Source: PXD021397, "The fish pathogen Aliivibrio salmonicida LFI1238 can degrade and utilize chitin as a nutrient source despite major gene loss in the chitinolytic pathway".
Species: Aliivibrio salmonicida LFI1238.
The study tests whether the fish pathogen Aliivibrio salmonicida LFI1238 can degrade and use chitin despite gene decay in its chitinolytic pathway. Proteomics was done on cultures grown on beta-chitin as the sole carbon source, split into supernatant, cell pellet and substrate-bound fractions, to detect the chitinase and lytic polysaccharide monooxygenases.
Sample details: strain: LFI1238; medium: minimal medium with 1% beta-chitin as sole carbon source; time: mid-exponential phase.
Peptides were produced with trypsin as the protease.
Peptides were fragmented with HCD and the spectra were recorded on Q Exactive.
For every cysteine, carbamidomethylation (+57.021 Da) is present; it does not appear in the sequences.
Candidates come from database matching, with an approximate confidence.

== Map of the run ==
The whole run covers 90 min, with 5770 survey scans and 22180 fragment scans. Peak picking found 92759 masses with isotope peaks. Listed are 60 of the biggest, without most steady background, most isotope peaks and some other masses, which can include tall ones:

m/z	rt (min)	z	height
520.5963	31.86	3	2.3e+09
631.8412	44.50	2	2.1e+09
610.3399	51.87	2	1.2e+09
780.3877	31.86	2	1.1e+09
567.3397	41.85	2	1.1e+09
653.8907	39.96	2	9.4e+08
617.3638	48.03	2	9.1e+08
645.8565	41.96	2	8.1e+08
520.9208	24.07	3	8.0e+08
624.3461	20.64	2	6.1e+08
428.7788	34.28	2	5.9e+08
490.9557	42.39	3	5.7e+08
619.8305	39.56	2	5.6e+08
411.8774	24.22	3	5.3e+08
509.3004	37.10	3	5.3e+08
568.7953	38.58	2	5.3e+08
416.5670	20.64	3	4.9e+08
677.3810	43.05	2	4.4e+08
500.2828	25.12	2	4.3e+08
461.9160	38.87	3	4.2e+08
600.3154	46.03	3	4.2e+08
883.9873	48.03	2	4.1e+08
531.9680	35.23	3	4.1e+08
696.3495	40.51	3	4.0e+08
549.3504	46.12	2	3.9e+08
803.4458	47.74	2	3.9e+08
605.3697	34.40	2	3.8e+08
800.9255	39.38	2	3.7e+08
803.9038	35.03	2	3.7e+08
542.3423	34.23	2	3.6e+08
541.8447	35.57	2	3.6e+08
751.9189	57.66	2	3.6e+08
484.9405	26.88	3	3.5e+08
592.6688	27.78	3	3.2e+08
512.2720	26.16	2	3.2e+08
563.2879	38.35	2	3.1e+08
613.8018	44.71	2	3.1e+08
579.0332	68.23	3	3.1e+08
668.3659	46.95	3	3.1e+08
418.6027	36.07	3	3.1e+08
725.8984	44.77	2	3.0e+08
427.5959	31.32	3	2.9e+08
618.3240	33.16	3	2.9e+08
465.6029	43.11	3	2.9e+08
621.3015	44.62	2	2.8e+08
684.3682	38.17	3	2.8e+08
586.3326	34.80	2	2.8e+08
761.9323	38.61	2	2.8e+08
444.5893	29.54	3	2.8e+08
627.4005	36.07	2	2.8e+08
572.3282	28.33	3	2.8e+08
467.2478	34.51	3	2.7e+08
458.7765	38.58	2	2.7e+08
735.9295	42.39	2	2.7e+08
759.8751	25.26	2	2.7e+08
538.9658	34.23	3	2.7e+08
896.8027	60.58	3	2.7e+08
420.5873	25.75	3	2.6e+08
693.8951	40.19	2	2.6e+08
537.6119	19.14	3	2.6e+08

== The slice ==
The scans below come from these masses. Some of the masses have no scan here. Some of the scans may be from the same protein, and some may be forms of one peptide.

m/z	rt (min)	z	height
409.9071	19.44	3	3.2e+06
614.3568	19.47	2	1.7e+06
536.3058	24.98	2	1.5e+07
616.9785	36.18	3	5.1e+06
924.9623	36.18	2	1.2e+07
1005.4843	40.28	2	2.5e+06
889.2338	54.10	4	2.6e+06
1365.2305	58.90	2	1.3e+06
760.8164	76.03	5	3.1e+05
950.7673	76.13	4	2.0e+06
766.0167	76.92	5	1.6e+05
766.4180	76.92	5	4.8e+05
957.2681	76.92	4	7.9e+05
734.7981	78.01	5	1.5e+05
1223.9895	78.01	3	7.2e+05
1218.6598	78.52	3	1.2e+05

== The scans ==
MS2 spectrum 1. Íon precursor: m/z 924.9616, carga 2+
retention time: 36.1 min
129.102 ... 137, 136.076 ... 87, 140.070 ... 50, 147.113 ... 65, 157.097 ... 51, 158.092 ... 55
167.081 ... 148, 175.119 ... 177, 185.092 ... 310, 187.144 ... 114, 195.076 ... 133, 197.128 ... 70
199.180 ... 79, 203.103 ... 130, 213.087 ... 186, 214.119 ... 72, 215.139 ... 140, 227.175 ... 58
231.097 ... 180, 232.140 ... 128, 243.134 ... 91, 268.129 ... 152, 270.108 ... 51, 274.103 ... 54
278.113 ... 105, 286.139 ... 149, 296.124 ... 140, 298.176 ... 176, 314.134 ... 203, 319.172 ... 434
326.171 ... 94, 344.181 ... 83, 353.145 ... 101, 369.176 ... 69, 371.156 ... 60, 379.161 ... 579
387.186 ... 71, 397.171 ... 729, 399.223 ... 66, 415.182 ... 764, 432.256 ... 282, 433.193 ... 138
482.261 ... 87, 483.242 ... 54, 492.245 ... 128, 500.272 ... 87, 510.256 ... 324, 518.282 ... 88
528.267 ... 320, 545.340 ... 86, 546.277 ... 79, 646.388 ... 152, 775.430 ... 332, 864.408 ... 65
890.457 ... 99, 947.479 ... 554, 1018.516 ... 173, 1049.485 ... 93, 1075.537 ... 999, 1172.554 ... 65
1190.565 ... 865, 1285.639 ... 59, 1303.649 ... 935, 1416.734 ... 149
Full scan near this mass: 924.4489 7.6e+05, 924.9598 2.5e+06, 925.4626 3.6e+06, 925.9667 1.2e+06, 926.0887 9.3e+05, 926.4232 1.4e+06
Peak labels: 175.119 [y1+ +R], 232.140 [y2+ +G], 319.172 [y3+ +S], 432.256 [y4+ +I], 545.340 [y5+ +I], 646.388 [y6+ +T], 775.430 [y7+ +E], 890.457 [y8+ +D], 947.479 [y9+ +G], 1018.516 [y10+ +A], 1075.537 [y11+ +G], 1190.565 [y12+ +D], 1303.649 [y13+ +I], 1416.734 [y14+ +I], 231.097 [b2+ +ET], 433.193 [b4+ +TT], 546.277 [b5+ +I], 158.092 [y1-NH3+], 1172.554 [y12-H2O+], 1285.639 [y13-H2O+], 213.087 [b2-H2O+], 314.134 [b3-H2O+], 415.182 [b4-H2O+], 528.267 [b5-H2O+], 203.103 [a2+], 518.282 [a5+], 187.144 [internal TI-CO], 197.128 [internal TI-H2O], 199.180 [internal II-CO], 215.139 [internal TI], 227.175 [internal II], 286.139 [internal IDG], 326.171 [internal ETI-H2O], 344.181 [internal ETI], 399.223 [internal IIDG]
Proposed peptides:
#1 ETTTIIDGAGDETIISGR (confidence 99%)
Source protein: Chaperonin GroEL (groL1, B6ENX0)

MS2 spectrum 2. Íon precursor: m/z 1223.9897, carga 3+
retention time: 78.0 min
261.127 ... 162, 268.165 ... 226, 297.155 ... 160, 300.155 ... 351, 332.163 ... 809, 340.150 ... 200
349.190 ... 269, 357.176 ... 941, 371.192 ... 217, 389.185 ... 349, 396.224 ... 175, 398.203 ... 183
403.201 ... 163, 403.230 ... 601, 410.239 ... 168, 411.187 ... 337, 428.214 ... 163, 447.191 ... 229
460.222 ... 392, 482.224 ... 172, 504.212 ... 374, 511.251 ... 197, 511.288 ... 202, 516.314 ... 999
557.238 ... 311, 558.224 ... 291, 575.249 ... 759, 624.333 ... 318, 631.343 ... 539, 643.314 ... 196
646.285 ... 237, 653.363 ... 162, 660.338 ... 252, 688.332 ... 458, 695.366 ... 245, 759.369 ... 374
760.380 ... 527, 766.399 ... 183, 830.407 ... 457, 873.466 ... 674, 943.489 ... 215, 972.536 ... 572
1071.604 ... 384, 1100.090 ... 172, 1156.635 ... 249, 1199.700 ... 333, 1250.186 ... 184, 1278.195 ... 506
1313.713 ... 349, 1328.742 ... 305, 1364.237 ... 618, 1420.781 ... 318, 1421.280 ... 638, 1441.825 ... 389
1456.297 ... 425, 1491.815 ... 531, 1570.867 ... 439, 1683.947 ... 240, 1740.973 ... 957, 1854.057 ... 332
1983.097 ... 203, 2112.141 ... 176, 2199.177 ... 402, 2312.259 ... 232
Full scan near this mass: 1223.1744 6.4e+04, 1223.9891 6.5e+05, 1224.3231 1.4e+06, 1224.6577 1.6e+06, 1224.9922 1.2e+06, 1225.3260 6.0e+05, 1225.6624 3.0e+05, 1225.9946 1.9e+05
Peak labels: 403.230 [y4+], 516.314 [y5+ +L], 631.343 [y6+ +D], 760.380 [y7+ +E], 873.466 [y8+ +L], 972.536 [y9+ +V], 1071.604 [y10+ +V], 1199.700 [y11+ +K], 1328.742 [y12+ +E], 1441.825 [y13+ +L], 1570.867 [y14+ +E], 1683.947 [y15+ +L], 1740.973 [y16+ +G], 1854.057 [y17+ +I], 1983.097 [y18+ +E], 2112.141 [y19+ +E], 2199.177 [y20+ +S], 1100.090 [y20++], 2312.259 [y21+ +I], 1156.635 [y21++], 1278.195 [y24++ +GSV], 1313.713 [y25++ +A], 1364.237 [y26++ +T], 1420.781 [y27++ +L], 1456.297 [y28++ +A], 1491.815 [y29++ +A], 332.163 [b3+ +AM(+15.99)L], 460.222 [b4+ +Q], 575.249 [b5+ +D], 688.332 [b6+ +I], 759.369 [b7+ +A], 830.407 [b8+ +A], 943.489 [b9+ +L], 268.165 [b3-CH4SO+], 396.224 [b4-CH4SO+], 511.251 [b5-CH4SO+], 557.238 [b5-H2O+], 558.224 [b5-NH3+], 624.333 [b6-CH4SO+], 660.338 [a6+], 261.127 [internal M(+15.99)L], 300.155 [internal DIA], 357.176 [internal LQD], 371.192 [internal DIAA], 389.185 [internal M(+15.99)LQ], 428.214 [internal QDIA], 504.212 [internal M(+15.99)LQD], 1421.280 [y27++ isotope]
Proposed peptides:
#1 AM(+15.99)LQDIAALTAGSVISEEIGLELEKVVLEDLGQAK (confidence 99%)
Source protein: Chaperonin GroEL (groL1, B6ENX0)

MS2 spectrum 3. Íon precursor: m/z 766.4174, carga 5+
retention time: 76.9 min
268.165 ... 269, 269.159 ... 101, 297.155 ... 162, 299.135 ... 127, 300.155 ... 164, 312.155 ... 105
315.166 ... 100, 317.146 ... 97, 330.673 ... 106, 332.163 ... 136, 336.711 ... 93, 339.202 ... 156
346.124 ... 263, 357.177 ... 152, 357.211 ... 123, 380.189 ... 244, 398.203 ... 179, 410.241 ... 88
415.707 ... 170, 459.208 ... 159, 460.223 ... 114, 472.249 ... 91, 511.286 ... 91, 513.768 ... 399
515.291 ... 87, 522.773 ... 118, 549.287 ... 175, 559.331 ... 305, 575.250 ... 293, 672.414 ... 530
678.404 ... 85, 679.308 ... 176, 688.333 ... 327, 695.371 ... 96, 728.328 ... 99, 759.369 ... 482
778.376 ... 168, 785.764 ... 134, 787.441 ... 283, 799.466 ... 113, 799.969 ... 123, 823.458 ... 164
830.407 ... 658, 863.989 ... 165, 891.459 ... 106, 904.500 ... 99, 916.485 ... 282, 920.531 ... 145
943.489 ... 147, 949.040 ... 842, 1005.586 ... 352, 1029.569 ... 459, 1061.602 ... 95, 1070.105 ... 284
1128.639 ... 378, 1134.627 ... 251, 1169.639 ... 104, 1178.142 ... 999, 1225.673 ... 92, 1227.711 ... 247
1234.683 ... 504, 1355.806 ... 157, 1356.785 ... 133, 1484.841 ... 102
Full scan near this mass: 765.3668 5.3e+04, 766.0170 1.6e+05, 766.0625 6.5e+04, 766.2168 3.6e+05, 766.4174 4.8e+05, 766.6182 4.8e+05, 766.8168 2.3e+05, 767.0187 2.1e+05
Peak labels: 559.331 [y5+], 672.414 [y6+ +L], 336.711 [y6++], 787.441 [y7+ +D], 916.485 [y8+ +E], 1029.569 [y9+ +L], 515.291 [y9++], 1128.639 [y10+ +V], 1227.711 [y11+ +V], 1355.806 [y12+ +K], 678.404 [y12++], 1484.841 [y13+ +E], 799.466 [y14++ +L], 863.989 [y15++ +E], 920.531 [y16++ +L], 949.040 [y17++ +G], 1005.586 [y18++ +I], 1070.105 [y19++ +E], 1134.627 [y20++ +E], 1178.142 [y21++ +S], 785.764 [y21+++], 1234.683 [y22++ +I], 823.458 [y22+++], 904.500 [y25+++ +GSV], 332.163 [b3+ +AM(+15.99)L], 460.223 [b4+ +Q], 575.250 [b5+ +D], 688.333 [b6+ +I], 759.369 [b7+ +A], 830.407 [b8+ +A], 943.489 [b9+ +L], 1169.639 [y21-NH3++], 1225.673 [y22-H2O++], 268.165 [b3-CH4SO+], 695.371 [b7-CH4SO+], 300.155 [internal DIA], 315.166 [internal AGSV], 317.146 [internal TAGS], 339.202 [internal EKV-H2O], 346.124 [internal SEE], 357.177 [internal LQD], 357.211 [internal EKV], 459.208 [internal ISEE], 799.969 [y14++ isotope]
Proposed peptides:
#1 AM(+15.99)LQDIAALTAGSVISEEIGLELEKVVLEDLGQAKR with an M+2 precursor (confidence 99%)
Source protein: Chaperonin GroEL (groL1, B6ENX0)

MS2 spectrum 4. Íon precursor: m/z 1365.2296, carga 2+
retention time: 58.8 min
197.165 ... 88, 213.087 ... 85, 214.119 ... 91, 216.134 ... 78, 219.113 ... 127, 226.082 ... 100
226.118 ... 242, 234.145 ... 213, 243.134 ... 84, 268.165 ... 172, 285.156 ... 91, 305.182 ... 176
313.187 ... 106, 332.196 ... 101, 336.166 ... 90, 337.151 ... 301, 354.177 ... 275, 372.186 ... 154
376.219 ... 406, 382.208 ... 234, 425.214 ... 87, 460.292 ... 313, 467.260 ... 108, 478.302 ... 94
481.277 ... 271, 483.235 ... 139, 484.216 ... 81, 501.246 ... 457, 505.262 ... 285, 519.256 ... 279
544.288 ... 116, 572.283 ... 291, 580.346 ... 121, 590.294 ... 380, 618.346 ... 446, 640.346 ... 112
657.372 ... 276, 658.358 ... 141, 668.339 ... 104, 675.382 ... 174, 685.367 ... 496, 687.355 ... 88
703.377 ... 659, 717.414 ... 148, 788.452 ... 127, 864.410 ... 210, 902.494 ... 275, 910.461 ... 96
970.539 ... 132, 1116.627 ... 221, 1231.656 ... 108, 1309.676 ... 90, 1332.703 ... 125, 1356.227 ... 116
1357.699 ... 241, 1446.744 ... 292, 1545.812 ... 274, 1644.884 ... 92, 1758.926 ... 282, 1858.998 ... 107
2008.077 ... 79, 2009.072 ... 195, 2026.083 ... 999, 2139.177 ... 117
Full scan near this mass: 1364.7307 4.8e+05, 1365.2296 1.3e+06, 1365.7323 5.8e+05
Peak labels: 234.145 [y2+ +SK], 305.182 [y3+ +A], 376.219 [y4+ +A], 505.262 [y5+ +E], 618.346 [y6+ +L], 717.414 [y7+ +V], 788.452 [y8+ +A], 902.494 [y9+ +N], 1116.627 [y11+ +TI], 1231.656 [y12+ +D], 1332.703 [y13+ +T], 1446.744 [y14+ +N], 1545.812 [y15+ +V], 1644.884 [y16+ +V], 1758.926 [y17+ +N], 2026.083 [y20+ +PAV], 2139.177 [y21+ +L], 372.186 [b3+ +ENK], 519.256 [b4+ +F], 590.294 [b5+ +A], 703.377 [b6+ +L], 970.539 [b9+ +PAV], 216.134 [y2-H2O+], 2008.077 [y20-H2O+], 2009.072 [y20-NH3+], 226.082 [b2-H2O+], 354.177 [b3-H2O+], 501.246 [b4-H2O+], 572.283 [b5-H2O+], 685.367 [b6-H2O+], 675.382 [a6+], 1356.227 [precursor-NH3++], 214.119 [internal VN], 219.113 [internal FA], 243.134 [internal LE], 268.165 [internal PAV], 285.156 [internal AVN], 313.187 [internal VNV], 332.196 [internal FAL], 382.208 [internal PAVN], 460.292 [internal KFAL], 481.277 [internal PAVNV], 580.346 [internal PAVNVV]
Proposed peptides:
#1 ENKFALPAVNVVNTDTINAVLEAASK with an M+1 precursor (confidence 90%)
Source protein: Fructose-bisphosphate aldolase (fbaA, B6EMW3)

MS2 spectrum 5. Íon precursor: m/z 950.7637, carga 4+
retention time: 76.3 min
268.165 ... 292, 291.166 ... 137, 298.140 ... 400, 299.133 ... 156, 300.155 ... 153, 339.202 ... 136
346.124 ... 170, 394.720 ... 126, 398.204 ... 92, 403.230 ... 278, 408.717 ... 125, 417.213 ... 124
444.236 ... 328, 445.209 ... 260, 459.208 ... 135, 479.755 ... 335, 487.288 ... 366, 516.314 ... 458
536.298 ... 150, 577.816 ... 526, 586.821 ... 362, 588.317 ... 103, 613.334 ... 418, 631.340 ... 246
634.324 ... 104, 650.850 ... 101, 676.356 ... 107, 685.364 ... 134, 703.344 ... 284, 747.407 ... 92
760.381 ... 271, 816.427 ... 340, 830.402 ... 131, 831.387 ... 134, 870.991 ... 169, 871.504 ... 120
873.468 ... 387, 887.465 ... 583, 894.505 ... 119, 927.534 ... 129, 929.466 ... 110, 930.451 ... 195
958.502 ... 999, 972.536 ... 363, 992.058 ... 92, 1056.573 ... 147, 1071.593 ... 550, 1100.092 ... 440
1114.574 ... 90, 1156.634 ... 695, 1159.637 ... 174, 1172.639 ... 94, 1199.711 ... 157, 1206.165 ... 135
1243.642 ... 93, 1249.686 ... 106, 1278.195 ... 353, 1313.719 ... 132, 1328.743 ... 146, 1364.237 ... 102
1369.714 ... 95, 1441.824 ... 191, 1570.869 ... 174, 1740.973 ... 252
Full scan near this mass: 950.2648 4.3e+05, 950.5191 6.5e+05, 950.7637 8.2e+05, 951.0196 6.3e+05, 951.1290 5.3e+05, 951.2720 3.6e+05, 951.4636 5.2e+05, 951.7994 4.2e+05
Peak labels: 403.230 [y4+], 516.314 [y5+ +L], 631.340 [y6+ +D], 760.381 [y7+ +E], 873.468 [y8+ +L], 972.536 [y9+ +V], 1328.743 [y12+ +EKV], 1441.824 [y13+ +L], 1570.869 [y14+ +E], 1740.973 [y16+ +GL], 870.991 [y16++], 927.534 [y17++ +I], 992.058 [y18++ +E], 1056.573 [y19++ +E], 1100.092 [y20++ +S], 1156.634 [y21++ +I], 1206.165 [y22++ +V], 1249.686 [y23++ +S], 1278.195 [y24++ +G], 1313.719 [y25++ +A], 588.317 [b5+], 703.344 [b6+ +D], 816.427 [b7+ +I], 408.717 [b7++], 887.465 [b8+ +A], 444.236 [b8++], 958.502 [b9+ +A], 479.755 [b9++], 1071.593 [b10+ +L], 536.298 [b10++], 1172.639 [b11+ +T], 586.821 [b11++], 650.850 [b13++ +AG], 1364.237 [b26++], 613.334 [y6-H2O+], 894.505 [b9-CH4SO+], 577.816 [b11-H2O++], 1369.714 [b14-H2O+], 685.364 [b14-H2O++], 300.155 [internal DIA], 346.124 [internal SEE], 459.208 [internal ISEE]
Proposed peptides:
#1 KAM(+15.99)LQDIAALTAGSVISEEIGLELEKVVLEDLGQAK with an M+2 precursor (confidence 90%)
Source protein: Chaperonin GroEL (groL1, B6ENX0)

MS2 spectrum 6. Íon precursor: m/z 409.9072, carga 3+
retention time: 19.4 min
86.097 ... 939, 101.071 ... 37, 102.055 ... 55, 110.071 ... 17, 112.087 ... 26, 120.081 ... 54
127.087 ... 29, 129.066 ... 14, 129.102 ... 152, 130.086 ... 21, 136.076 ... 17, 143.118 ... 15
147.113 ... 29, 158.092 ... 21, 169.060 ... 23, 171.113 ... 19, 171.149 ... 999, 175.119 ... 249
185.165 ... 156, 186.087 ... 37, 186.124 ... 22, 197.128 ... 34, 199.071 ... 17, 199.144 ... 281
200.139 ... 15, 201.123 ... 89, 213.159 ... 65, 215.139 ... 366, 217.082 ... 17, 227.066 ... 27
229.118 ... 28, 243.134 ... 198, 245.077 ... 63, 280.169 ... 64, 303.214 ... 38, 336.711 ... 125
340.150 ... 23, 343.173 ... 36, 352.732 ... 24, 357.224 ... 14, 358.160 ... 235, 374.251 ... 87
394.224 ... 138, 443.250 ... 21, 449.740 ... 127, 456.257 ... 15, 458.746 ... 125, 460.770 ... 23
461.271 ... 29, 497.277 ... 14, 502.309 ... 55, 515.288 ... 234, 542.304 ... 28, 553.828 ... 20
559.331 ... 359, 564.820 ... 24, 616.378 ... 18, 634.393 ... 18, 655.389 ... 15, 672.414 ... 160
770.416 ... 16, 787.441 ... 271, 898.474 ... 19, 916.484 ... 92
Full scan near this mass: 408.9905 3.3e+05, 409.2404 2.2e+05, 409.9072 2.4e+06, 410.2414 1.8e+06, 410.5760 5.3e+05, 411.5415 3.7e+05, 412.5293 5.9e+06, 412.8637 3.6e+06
Peak labels: 175.119 [y1+ +R], 303.214 [y2+ +K], 374.251 [y3+ +A], 502.309 [y4+ +Q], 559.331 [y5+ +G], 280.169 [y5++], 672.414 [y6+ +L], 336.711 [y6++], 787.441 [y7+ +D], 394.224 [y7++], 916.484 [y8+ +E], 458.746 [y8++], 515.288 [y9++ +L], 564.820 [y10++ +V], 199.144 [b2+ +VV], 158.092 [y1-NH3+], 357.224 [y3-NH3+], 542.304 [y5-NH3+], 655.389 [y6-NH3+], 770.416 [y7-NH3+], 898.474 [y8-H2O+], 449.740 [y8-H2O++], 171.149 [a2+], 143.118 [internal LG-CO], 171.113 [internal LG], 185.165 [internal VL-CO], 186.087 [internal GQ], 200.139 [internal AK], 201.123 [internal DL-CO], 213.159 [internal VL], 215.139 [internal LE-CO], 217.082 [internal ED-CO], 227.066 [internal ED-H2O], 229.118 [internal DL], 243.134 [internal LE], 245.077 [internal ED], 340.150 [internal LED-H2O], 358.160 [internal LED], 86.097 [Imm-L/I], 101.071 [Imm-Q], 102.055 [Imm-E], 112.087 [Imm-R-NH3]
Proposed peptides:
#1 VVLEDLGQAKR (confidence 99%)
Source protein: Chaperonin GroEL (groL1, B6ENX0)

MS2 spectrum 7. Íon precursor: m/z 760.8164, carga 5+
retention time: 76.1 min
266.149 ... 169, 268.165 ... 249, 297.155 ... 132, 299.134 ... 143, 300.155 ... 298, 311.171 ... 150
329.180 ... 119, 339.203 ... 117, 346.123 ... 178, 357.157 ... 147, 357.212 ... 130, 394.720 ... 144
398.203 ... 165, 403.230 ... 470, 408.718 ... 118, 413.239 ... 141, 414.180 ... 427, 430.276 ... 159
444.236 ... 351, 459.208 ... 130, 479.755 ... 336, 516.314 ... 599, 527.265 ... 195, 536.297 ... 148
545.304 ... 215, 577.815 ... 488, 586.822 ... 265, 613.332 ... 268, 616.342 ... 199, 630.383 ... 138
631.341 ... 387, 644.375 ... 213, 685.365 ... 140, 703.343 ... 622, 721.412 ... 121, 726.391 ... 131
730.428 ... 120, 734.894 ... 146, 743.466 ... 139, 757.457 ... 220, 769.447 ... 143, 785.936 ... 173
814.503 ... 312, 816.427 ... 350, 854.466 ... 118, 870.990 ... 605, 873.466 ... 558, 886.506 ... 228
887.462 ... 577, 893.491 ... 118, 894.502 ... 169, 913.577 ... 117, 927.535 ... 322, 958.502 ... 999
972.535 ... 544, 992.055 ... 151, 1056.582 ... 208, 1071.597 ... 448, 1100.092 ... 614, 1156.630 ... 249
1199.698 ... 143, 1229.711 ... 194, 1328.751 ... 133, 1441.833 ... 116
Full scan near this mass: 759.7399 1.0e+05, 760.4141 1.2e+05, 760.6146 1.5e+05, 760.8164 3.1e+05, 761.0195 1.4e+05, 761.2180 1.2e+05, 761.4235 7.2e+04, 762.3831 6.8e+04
Peak labels: 403.230 [y4+], 516.314 [y5+ +L], 631.341 [y6+ +D], 873.466 [y8+ +LE], 972.535 [y9+ +V], 1199.698 [y11+ +KV], 1328.751 [y12+ +E], 1441.833 [y13+ +L], 721.412 [y13++], 785.936 [y14++ +E], 870.990 [y16++ +GL], 927.535 [y17++ +I], 992.055 [y18++ +E], 1056.582 [y19++ +E], 1100.092 [y20++ +S], 1156.630 [y21++ +I], 703.343 [b6+], 816.427 [b7+ +I], 408.718 [b7++], 887.462 [b8+ +A], 444.236 [b8++], 958.502 [b9+ +A], 479.755 [b9++], 536.297 [b10++ +L], 586.822 [b11++ +T], 329.180 [y3-NH3+], 613.332 [y6-H2O+], 894.502 [b9-CH4SO+], 577.815 [b11-H2O++], 685.365 [b14-H2O++], 734.894 [b15-H2O++], 300.155 [internal DIA], 339.203 [internal EKV-H2O], 346.123 [internal SEE], 357.212 [internal EKV], 413.239 [internal EIGL], 459.208 [internal ISEE]
Proposed peptides:
#1 KAM(+15.99)LQDIAALTAGSVISEEIGLELEKVVLEDLGQAK with an M+2 precursor (confidence 99%)
Source protein: Chaperonin GroEL (groL1, B6ENX0)

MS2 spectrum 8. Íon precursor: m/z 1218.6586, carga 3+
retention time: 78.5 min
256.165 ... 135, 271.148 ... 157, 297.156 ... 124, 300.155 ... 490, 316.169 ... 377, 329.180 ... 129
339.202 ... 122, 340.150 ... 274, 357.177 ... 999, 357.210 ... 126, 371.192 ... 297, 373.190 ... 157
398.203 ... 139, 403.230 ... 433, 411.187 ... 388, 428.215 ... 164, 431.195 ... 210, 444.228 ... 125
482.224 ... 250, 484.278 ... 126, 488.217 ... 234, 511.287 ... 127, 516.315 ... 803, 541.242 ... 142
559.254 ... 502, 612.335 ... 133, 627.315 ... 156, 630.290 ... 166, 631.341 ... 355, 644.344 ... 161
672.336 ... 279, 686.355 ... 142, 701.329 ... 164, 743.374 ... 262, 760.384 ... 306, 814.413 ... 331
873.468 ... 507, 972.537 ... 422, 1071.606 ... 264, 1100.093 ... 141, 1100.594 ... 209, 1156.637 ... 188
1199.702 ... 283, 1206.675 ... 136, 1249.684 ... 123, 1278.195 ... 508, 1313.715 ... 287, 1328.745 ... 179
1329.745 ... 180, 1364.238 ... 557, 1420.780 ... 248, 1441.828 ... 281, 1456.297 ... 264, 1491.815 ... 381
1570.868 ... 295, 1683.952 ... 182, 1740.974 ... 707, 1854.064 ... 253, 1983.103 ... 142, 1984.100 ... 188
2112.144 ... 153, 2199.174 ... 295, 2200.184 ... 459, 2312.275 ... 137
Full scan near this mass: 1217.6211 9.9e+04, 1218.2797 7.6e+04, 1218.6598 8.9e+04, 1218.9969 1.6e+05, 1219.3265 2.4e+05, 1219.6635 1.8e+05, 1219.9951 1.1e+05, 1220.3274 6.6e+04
Compared with scan 2, this peptide measures about 15.99 Da lighter. Recurring here: scan 2's y21+, y21++, y24++, y25++, y26++, y27++, y28++ and y29++. Shifted by that mass: scan 2's b3+ to 316.169, b4+ to 444.228, b5+ to 559.254, b6+ to 672.336, b7+ to 743.374.
Peak labels: 403.230 [y4+], 516.315 [y5+ +L], 631.341 [y6+ +D], 760.384 [y7+ +E], 873.468 [y8+ +L], 972.537 [y9+ +V], 1071.606 [y10+ +V], 1199.702 [y11+ +K], 1328.745 [y12+ +E], 1441.828 [y13+ +L], 1570.868 [y14+ +E], 1683.952 [y15+ +L], 1740.974 [y16+ +G], 1854.064 [y17+ +I], 1983.103 [y18+ +E], 2112.144 [y19+ +E], 2199.174 [y20+ +S], 1100.093 [y20++], 2312.275 [y21+ +I], 1156.637 [y21++], 1249.684 [y23++ +SV], 1278.195 [y24++ +G], 1313.715 [y25++ +A], 1364.238 [y26++ +T], 1420.780 [y27++ +L], 1456.297 [y28++ +A], 1491.815 [y29++ +A], 316.169 [b3+ +AML], 444.228 [b4+ +Q], 559.254 [b5+ +D], 672.336 [b6+ +I], 743.374 [b7+ +A], 814.413 [b8+ +A], 329.180 [y3-NH3+], 541.242 [b5-H2O+], 644.344 [a6+], 256.165 [internal IAA], 300.155 [internal DIA], 357.177 [internal LQD], 371.192 [internal DIAA], 373.190 [internal MLQ], 428.215 [internal QDIA], 488.217 [internal MLQD], 1100.594 [y20++ isotope], 1329.745 [y12+ isotope], 1984.100 [y18+ isotope], 2200.184 [y20+ isotope]
Proposed peptides:
#1 AMLQDIAALTAGSVISEEIGLELEKVVLEDLGQAK (confidence 99%)
Source protein: Chaperonin GroEL (groL1, B6ENX0)

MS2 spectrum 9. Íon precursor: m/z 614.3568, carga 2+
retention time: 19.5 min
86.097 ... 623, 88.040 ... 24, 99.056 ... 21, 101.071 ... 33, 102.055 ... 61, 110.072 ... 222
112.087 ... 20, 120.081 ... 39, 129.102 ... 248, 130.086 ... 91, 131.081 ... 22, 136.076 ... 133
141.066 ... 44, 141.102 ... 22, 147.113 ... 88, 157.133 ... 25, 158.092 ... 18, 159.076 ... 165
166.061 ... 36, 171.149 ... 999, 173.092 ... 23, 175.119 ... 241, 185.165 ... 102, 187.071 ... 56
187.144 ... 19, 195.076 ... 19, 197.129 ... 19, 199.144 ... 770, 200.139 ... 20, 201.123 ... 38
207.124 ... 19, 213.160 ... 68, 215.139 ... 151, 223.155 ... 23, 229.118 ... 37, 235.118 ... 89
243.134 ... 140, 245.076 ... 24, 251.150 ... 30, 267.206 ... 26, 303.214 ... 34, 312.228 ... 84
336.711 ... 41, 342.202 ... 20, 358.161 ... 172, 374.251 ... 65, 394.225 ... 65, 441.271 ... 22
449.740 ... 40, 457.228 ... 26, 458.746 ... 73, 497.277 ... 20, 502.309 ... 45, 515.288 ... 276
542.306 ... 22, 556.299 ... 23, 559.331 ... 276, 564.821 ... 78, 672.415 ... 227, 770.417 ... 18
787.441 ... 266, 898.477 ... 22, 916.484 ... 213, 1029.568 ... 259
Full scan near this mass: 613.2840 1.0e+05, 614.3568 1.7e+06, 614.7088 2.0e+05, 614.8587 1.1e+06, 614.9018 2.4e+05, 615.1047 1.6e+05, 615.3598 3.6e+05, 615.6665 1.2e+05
The same neutral mass as scan 6, at another charge and at about the same time. Recurring here: that scan's y6+, y6++, y7+, y7++, y8+, y8++, y9++ and y10++.
Peak labels: 175.119 [y1+ +R], 303.214 [y2+ +K], 374.251 [y3+ +A], 502.309 [y4+ +Q], 559.331 [y5+ +G], 672.415 [y6+ +L], 336.711 [y6++], 787.441 [y7+ +D], 394.225 [y7++], 916.484 [y8+ +E], 458.746 [y8++], 1029.568 [y9+ +L], 515.288 [y9++], 564.821 [y10++ +V], 199.144 [b2+ +VV], 312.228 [b3+ +L], 441.271 [b4+ +E], 556.299 [b5+ +D], 158.092 [y1-NH3+], 542.306 [y5-NH3+], 770.417 [y7-NH3+], 898.477 [y8-H2O+], 449.740 [y8-H2O++], 171.149 [a2+], 185.165 [internal VL-CO], 200.139 [internal AK], 201.123 [internal DL-CO], 213.160 [internal VL], 215.139 [internal LE-CO], 229.118 [internal DL], 243.134 [internal LE], 245.076 [internal ED], 342.202 [internal VLE], 358.161 [internal LED], 457.228 [internal VLED], 86.097 [Imm-L/I], 88.040 [Imm-D], 101.071 [Imm-Q], 102.055 [Imm-E], 112.087 [Imm-R-NH3]
Proposed peptides:
#1 VVLEDLGQAKR (confidence 99%)
Source protein: Chaperonin GroEL (groL1, B6ENX0)

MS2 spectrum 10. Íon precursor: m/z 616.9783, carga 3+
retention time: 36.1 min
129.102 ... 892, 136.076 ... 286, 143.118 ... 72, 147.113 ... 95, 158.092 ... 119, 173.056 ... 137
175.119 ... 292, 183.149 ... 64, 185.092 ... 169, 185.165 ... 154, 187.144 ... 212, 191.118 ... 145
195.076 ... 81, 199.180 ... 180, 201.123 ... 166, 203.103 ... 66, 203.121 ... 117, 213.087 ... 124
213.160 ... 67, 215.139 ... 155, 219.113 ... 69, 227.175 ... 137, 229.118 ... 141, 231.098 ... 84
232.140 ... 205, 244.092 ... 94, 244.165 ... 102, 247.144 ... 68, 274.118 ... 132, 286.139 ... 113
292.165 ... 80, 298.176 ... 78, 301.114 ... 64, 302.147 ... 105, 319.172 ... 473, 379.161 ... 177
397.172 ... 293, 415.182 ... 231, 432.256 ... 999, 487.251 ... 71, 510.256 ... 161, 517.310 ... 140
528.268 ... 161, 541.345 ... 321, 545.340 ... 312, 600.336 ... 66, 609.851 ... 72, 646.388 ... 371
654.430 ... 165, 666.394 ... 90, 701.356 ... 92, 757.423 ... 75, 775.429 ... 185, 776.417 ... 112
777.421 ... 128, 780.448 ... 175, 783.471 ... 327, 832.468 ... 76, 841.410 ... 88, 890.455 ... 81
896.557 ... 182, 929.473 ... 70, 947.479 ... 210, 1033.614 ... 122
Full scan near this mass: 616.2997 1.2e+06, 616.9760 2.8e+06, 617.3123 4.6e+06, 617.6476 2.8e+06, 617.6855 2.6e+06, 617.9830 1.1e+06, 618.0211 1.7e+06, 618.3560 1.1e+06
Same neutral mass as scan 1, in a different charge state and at about the same time. The peaks in common include that scan's y2+, y3+, y4+, y5+, y6+, y7+, y8+ and y9+.
Peak labels: 175.119 [y1+ +R], 232.140 [y2+ +G], 319.172 [y3+ +S], 432.256 [y4+ +I], 545.340 [y5+ +I], 646.388 [y6+ +T], 775.429 [y7+ +E], 890.455 [y8+ +D], 947.479 [y9+ +G], 231.098 [b2+ +ET], 158.092 [y1-NH3+], 302.147 [y3-NH3+], 757.423 [y7-H2O+], 929.473 [y9-H2O+], 213.087 [b2-H2O+], 415.182 [b4-H2O+], 528.268 [b5-H2O+], 203.103 [a2+], 244.092 [internal DGA], 286.139 [internal IDG], 301.114 [internal DGAG]
Proposed peptides:
#1 ETTTIIDGAGDETIISGR (confidence 99%)
Source protein: Chaperonin GroEL (groL1, B6ENX0)
Probably mixed in: YKDLIGQHIELPIVGR (3+), giving 292.165 [b2+], 541.345 [y5+], 654.430 [y6+], 783.471 [y7+], 896.557 [y8+], 1033.614 [y9+]

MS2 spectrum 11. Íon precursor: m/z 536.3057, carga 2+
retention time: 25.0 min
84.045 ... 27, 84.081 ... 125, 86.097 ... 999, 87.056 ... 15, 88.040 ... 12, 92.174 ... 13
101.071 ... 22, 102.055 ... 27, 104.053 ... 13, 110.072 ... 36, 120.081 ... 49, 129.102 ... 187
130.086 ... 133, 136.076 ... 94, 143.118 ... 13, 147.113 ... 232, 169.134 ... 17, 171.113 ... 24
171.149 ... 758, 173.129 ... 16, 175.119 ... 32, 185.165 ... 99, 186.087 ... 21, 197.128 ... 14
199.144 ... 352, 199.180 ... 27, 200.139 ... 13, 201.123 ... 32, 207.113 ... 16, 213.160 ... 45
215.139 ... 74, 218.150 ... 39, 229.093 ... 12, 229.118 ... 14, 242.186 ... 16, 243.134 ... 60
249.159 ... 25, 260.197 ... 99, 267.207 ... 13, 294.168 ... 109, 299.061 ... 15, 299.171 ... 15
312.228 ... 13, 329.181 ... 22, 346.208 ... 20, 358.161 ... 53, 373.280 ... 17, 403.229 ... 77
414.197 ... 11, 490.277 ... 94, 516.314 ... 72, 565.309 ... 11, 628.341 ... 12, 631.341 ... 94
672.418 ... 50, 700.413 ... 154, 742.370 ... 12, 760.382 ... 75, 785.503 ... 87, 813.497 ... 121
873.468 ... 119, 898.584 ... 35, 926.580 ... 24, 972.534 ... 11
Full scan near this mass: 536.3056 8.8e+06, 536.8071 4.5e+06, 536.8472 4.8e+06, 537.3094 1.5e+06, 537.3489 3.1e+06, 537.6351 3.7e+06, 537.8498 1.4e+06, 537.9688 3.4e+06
Relative to scan 9, the neutral mass is about 156.10 Da lighter. The peaks in common include that scan's b2+ and b3+. Moved by the same mass: that scan's y2+ to 147.113 (y1+ here), y3+ to 218.150 (y2+ here), y4+ to 346.208 (y3+ here), y5+ to 403.229 (y4+ here), y6+ to 516.314 (y5+ here).
Peak labels: 147.113 [y1+ +K], 218.150 [y2+ +A], 346.208 [y3+ +Q], 403.229 [y4+ +G], 516.314 [y5+ +L], 631.341 [y6+ +D], 760.382 [y7+ +E], 873.468 [y8+ +L], 972.534 [y9+ +V], 199.144 [b2+ +VV], 312.228 [b3+ +L], 129.102 [y1-H2O+], 130.086 [y1-NH3+], 200.139 [y2-H2O+], 201.123 [y2-NH3+], 329.181 [y3-NH3+], 742.370 [y7-H2O+], 171.149 [a2+], 143.118 [internal LG-CO], 171.113 [internal LG], 185.165 [internal VL-CO], 186.087 [internal GQ], 213.160 [internal VL], 215.139 [internal LE-CO], 229.118 [internal DL], 243.134 [internal LE], 299.171 [internal LGQ], 358.161 [internal LED], 414.197 [internal DLGQ], 84.045 [Imm-E-H2O], 84.081 [Imm-K-NH3], 86.097 [Imm-L/I], 88.040 [Imm-D], 101.071 [Imm-Q], 102.055 [Imm-E]
Proposed peptides:
#1 VVLEDLGQAK (confidence 99%)
Source protein: Chaperonin GroEL (groL1, B6ENX0)

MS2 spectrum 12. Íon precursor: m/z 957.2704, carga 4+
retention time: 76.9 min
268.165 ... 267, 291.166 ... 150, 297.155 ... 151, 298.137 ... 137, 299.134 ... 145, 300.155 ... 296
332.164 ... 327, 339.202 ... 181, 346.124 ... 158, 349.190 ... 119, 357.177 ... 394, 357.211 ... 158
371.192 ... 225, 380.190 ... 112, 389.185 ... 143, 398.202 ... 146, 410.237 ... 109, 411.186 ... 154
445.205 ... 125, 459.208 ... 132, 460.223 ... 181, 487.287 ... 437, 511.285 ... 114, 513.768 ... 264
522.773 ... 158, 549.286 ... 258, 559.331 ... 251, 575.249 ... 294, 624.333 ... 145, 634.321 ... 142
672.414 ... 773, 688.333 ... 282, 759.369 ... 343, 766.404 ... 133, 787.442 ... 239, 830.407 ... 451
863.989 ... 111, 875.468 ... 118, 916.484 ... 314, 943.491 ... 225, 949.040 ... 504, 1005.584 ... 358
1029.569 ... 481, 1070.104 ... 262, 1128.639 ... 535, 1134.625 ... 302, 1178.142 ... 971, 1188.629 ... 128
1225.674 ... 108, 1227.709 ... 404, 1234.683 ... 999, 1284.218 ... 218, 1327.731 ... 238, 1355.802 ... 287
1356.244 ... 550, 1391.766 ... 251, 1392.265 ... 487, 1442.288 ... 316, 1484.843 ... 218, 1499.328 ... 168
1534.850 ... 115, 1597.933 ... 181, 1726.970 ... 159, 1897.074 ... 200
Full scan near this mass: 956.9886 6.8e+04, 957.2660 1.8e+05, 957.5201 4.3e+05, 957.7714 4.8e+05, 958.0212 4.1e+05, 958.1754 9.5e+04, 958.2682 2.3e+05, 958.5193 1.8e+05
Relative to scan 2, this peptide measures about 156.11 Da heavier. Shared peaks include scan 2's b3+, b4+, b5+, b6+, b7+, b8+ and b9+. Shifted by that mass: scan 2's y4+ to 559.331 (y5+ here), y5+ to 672.414 (y6+ here), y6+ to 787.442 (y7+ here), y7+ to 916.484 (y8+ here), y8+ to 1029.569 (y9+ here).
Peak labels: 559.331 [y5+], 672.414 [y6+ +L], 787.442 [y7+ +D], 916.484 [y8+ +E], 1029.569 [y9+ +L], 1128.639 [y10+ +V], 1227.709 [y11+ +V], 1355.802 [y12+ +K], 1484.843 [y13+ +E], 1597.933 [y14+ +L], 1726.970 [y15+ +E], 863.989 [y15++], 1897.074 [y17+ +GL], 949.040 [y17++], 1005.584 [y18++ +I], 1070.104 [y19++ +E], 1134.625 [y20++ +E], 1178.142 [y21++ +S], 1234.683 [y22++ +I], 1284.218 [y23++ +V], 1327.731 [y24++ +S], 1356.244 [y25++ +G], 1391.766 [y26++ +A], 1442.288 [y27++ +T], 332.164 [b3+ +AM(+15.99)L], 460.223 [b4+ +Q], 575.249 [b5+ +D], 688.333 [b6+ +I], 759.369 [b7+ +A], 830.407 [b8+ +A], 943.491 [b9+ +L], 1225.674 [y22-H2O++], 268.165 [b3-CH4SO+], 624.333 [b6-CH4SO+], 766.404 [b8-CH4SO+], 300.155 [internal DIA], 339.202 [internal EKV-H2O], 346.124 [internal SEE], 357.177 [internal LQD], 357.211 [internal EKV], 371.192 [internal DIAA], 389.185 [internal M(+15.99)LQ], 459.208 [internal ISEE], 1392.265 [y26++ isotope]
Proposed peptides:
#1 AM(+15.99)LQDIAALTAGSVISEEIGLELEKVVLEDLGQAKR (confidence 99%)
Source protein: Chaperonin GroEL (groL1, B6ENX0)

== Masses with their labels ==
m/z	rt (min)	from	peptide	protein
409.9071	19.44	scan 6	VVLEDLGQAKR	groL1
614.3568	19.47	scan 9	VVLEDLGQAKR	groL1
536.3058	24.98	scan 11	VVLEDLGQAK	groL1
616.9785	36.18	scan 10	ETTTIIDGAGDETIISGR	groL1
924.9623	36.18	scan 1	ETTTIIDGAGDETIISGR	groL1
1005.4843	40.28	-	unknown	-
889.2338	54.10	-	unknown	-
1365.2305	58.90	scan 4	ENKFALPAVNVVNTDTINAVLEAASK with an M+1 precursor	fbaA
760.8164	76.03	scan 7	KAM(+15.99)LQDIAALTAGSVISEEIGLELEKVVLEDLGQAK with an M+2 precursor	groL1
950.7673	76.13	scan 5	KAM(+15.99)LQDIAALTAGSVISEEIGLELEKVVLEDLGQAK with an M+2 precursor	groL1
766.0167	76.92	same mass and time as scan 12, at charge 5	AM(+15.99)LQDIAALTAGSVISEEIGLELEKVVLEDLGQAKR	groL1
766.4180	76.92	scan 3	AM(+15.99)LQDIAALTAGSVISEEIGLELEKVVLEDLGQAKR with an M+2 precursor	groL1
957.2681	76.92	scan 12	AM(+15.99)LQDIAALTAGSVISEEIGLELEKVVLEDLGQAKR	groL1
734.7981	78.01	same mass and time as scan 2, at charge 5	AM(+15.99)LQDIAALTAGSVISEEIGLELEKVVLEDLGQAK	groL1
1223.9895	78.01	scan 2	AM(+15.99)LQDIAALTAGSVISEEIGLELEKVVLEDLGQAK	groL1
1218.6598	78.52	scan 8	AMLQDIAALTAGSVISEEIGLELEKVVLEDLGQAK	groL1

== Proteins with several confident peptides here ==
- Scans 1, 2, 3, 5, 6, 7, 8, 9, 10, 11 and 12: 6 peptides of Chaperonin GroEL (groL1, B6ENX0). These scans cover residues 286-322 and 328-345 of its 545 residues.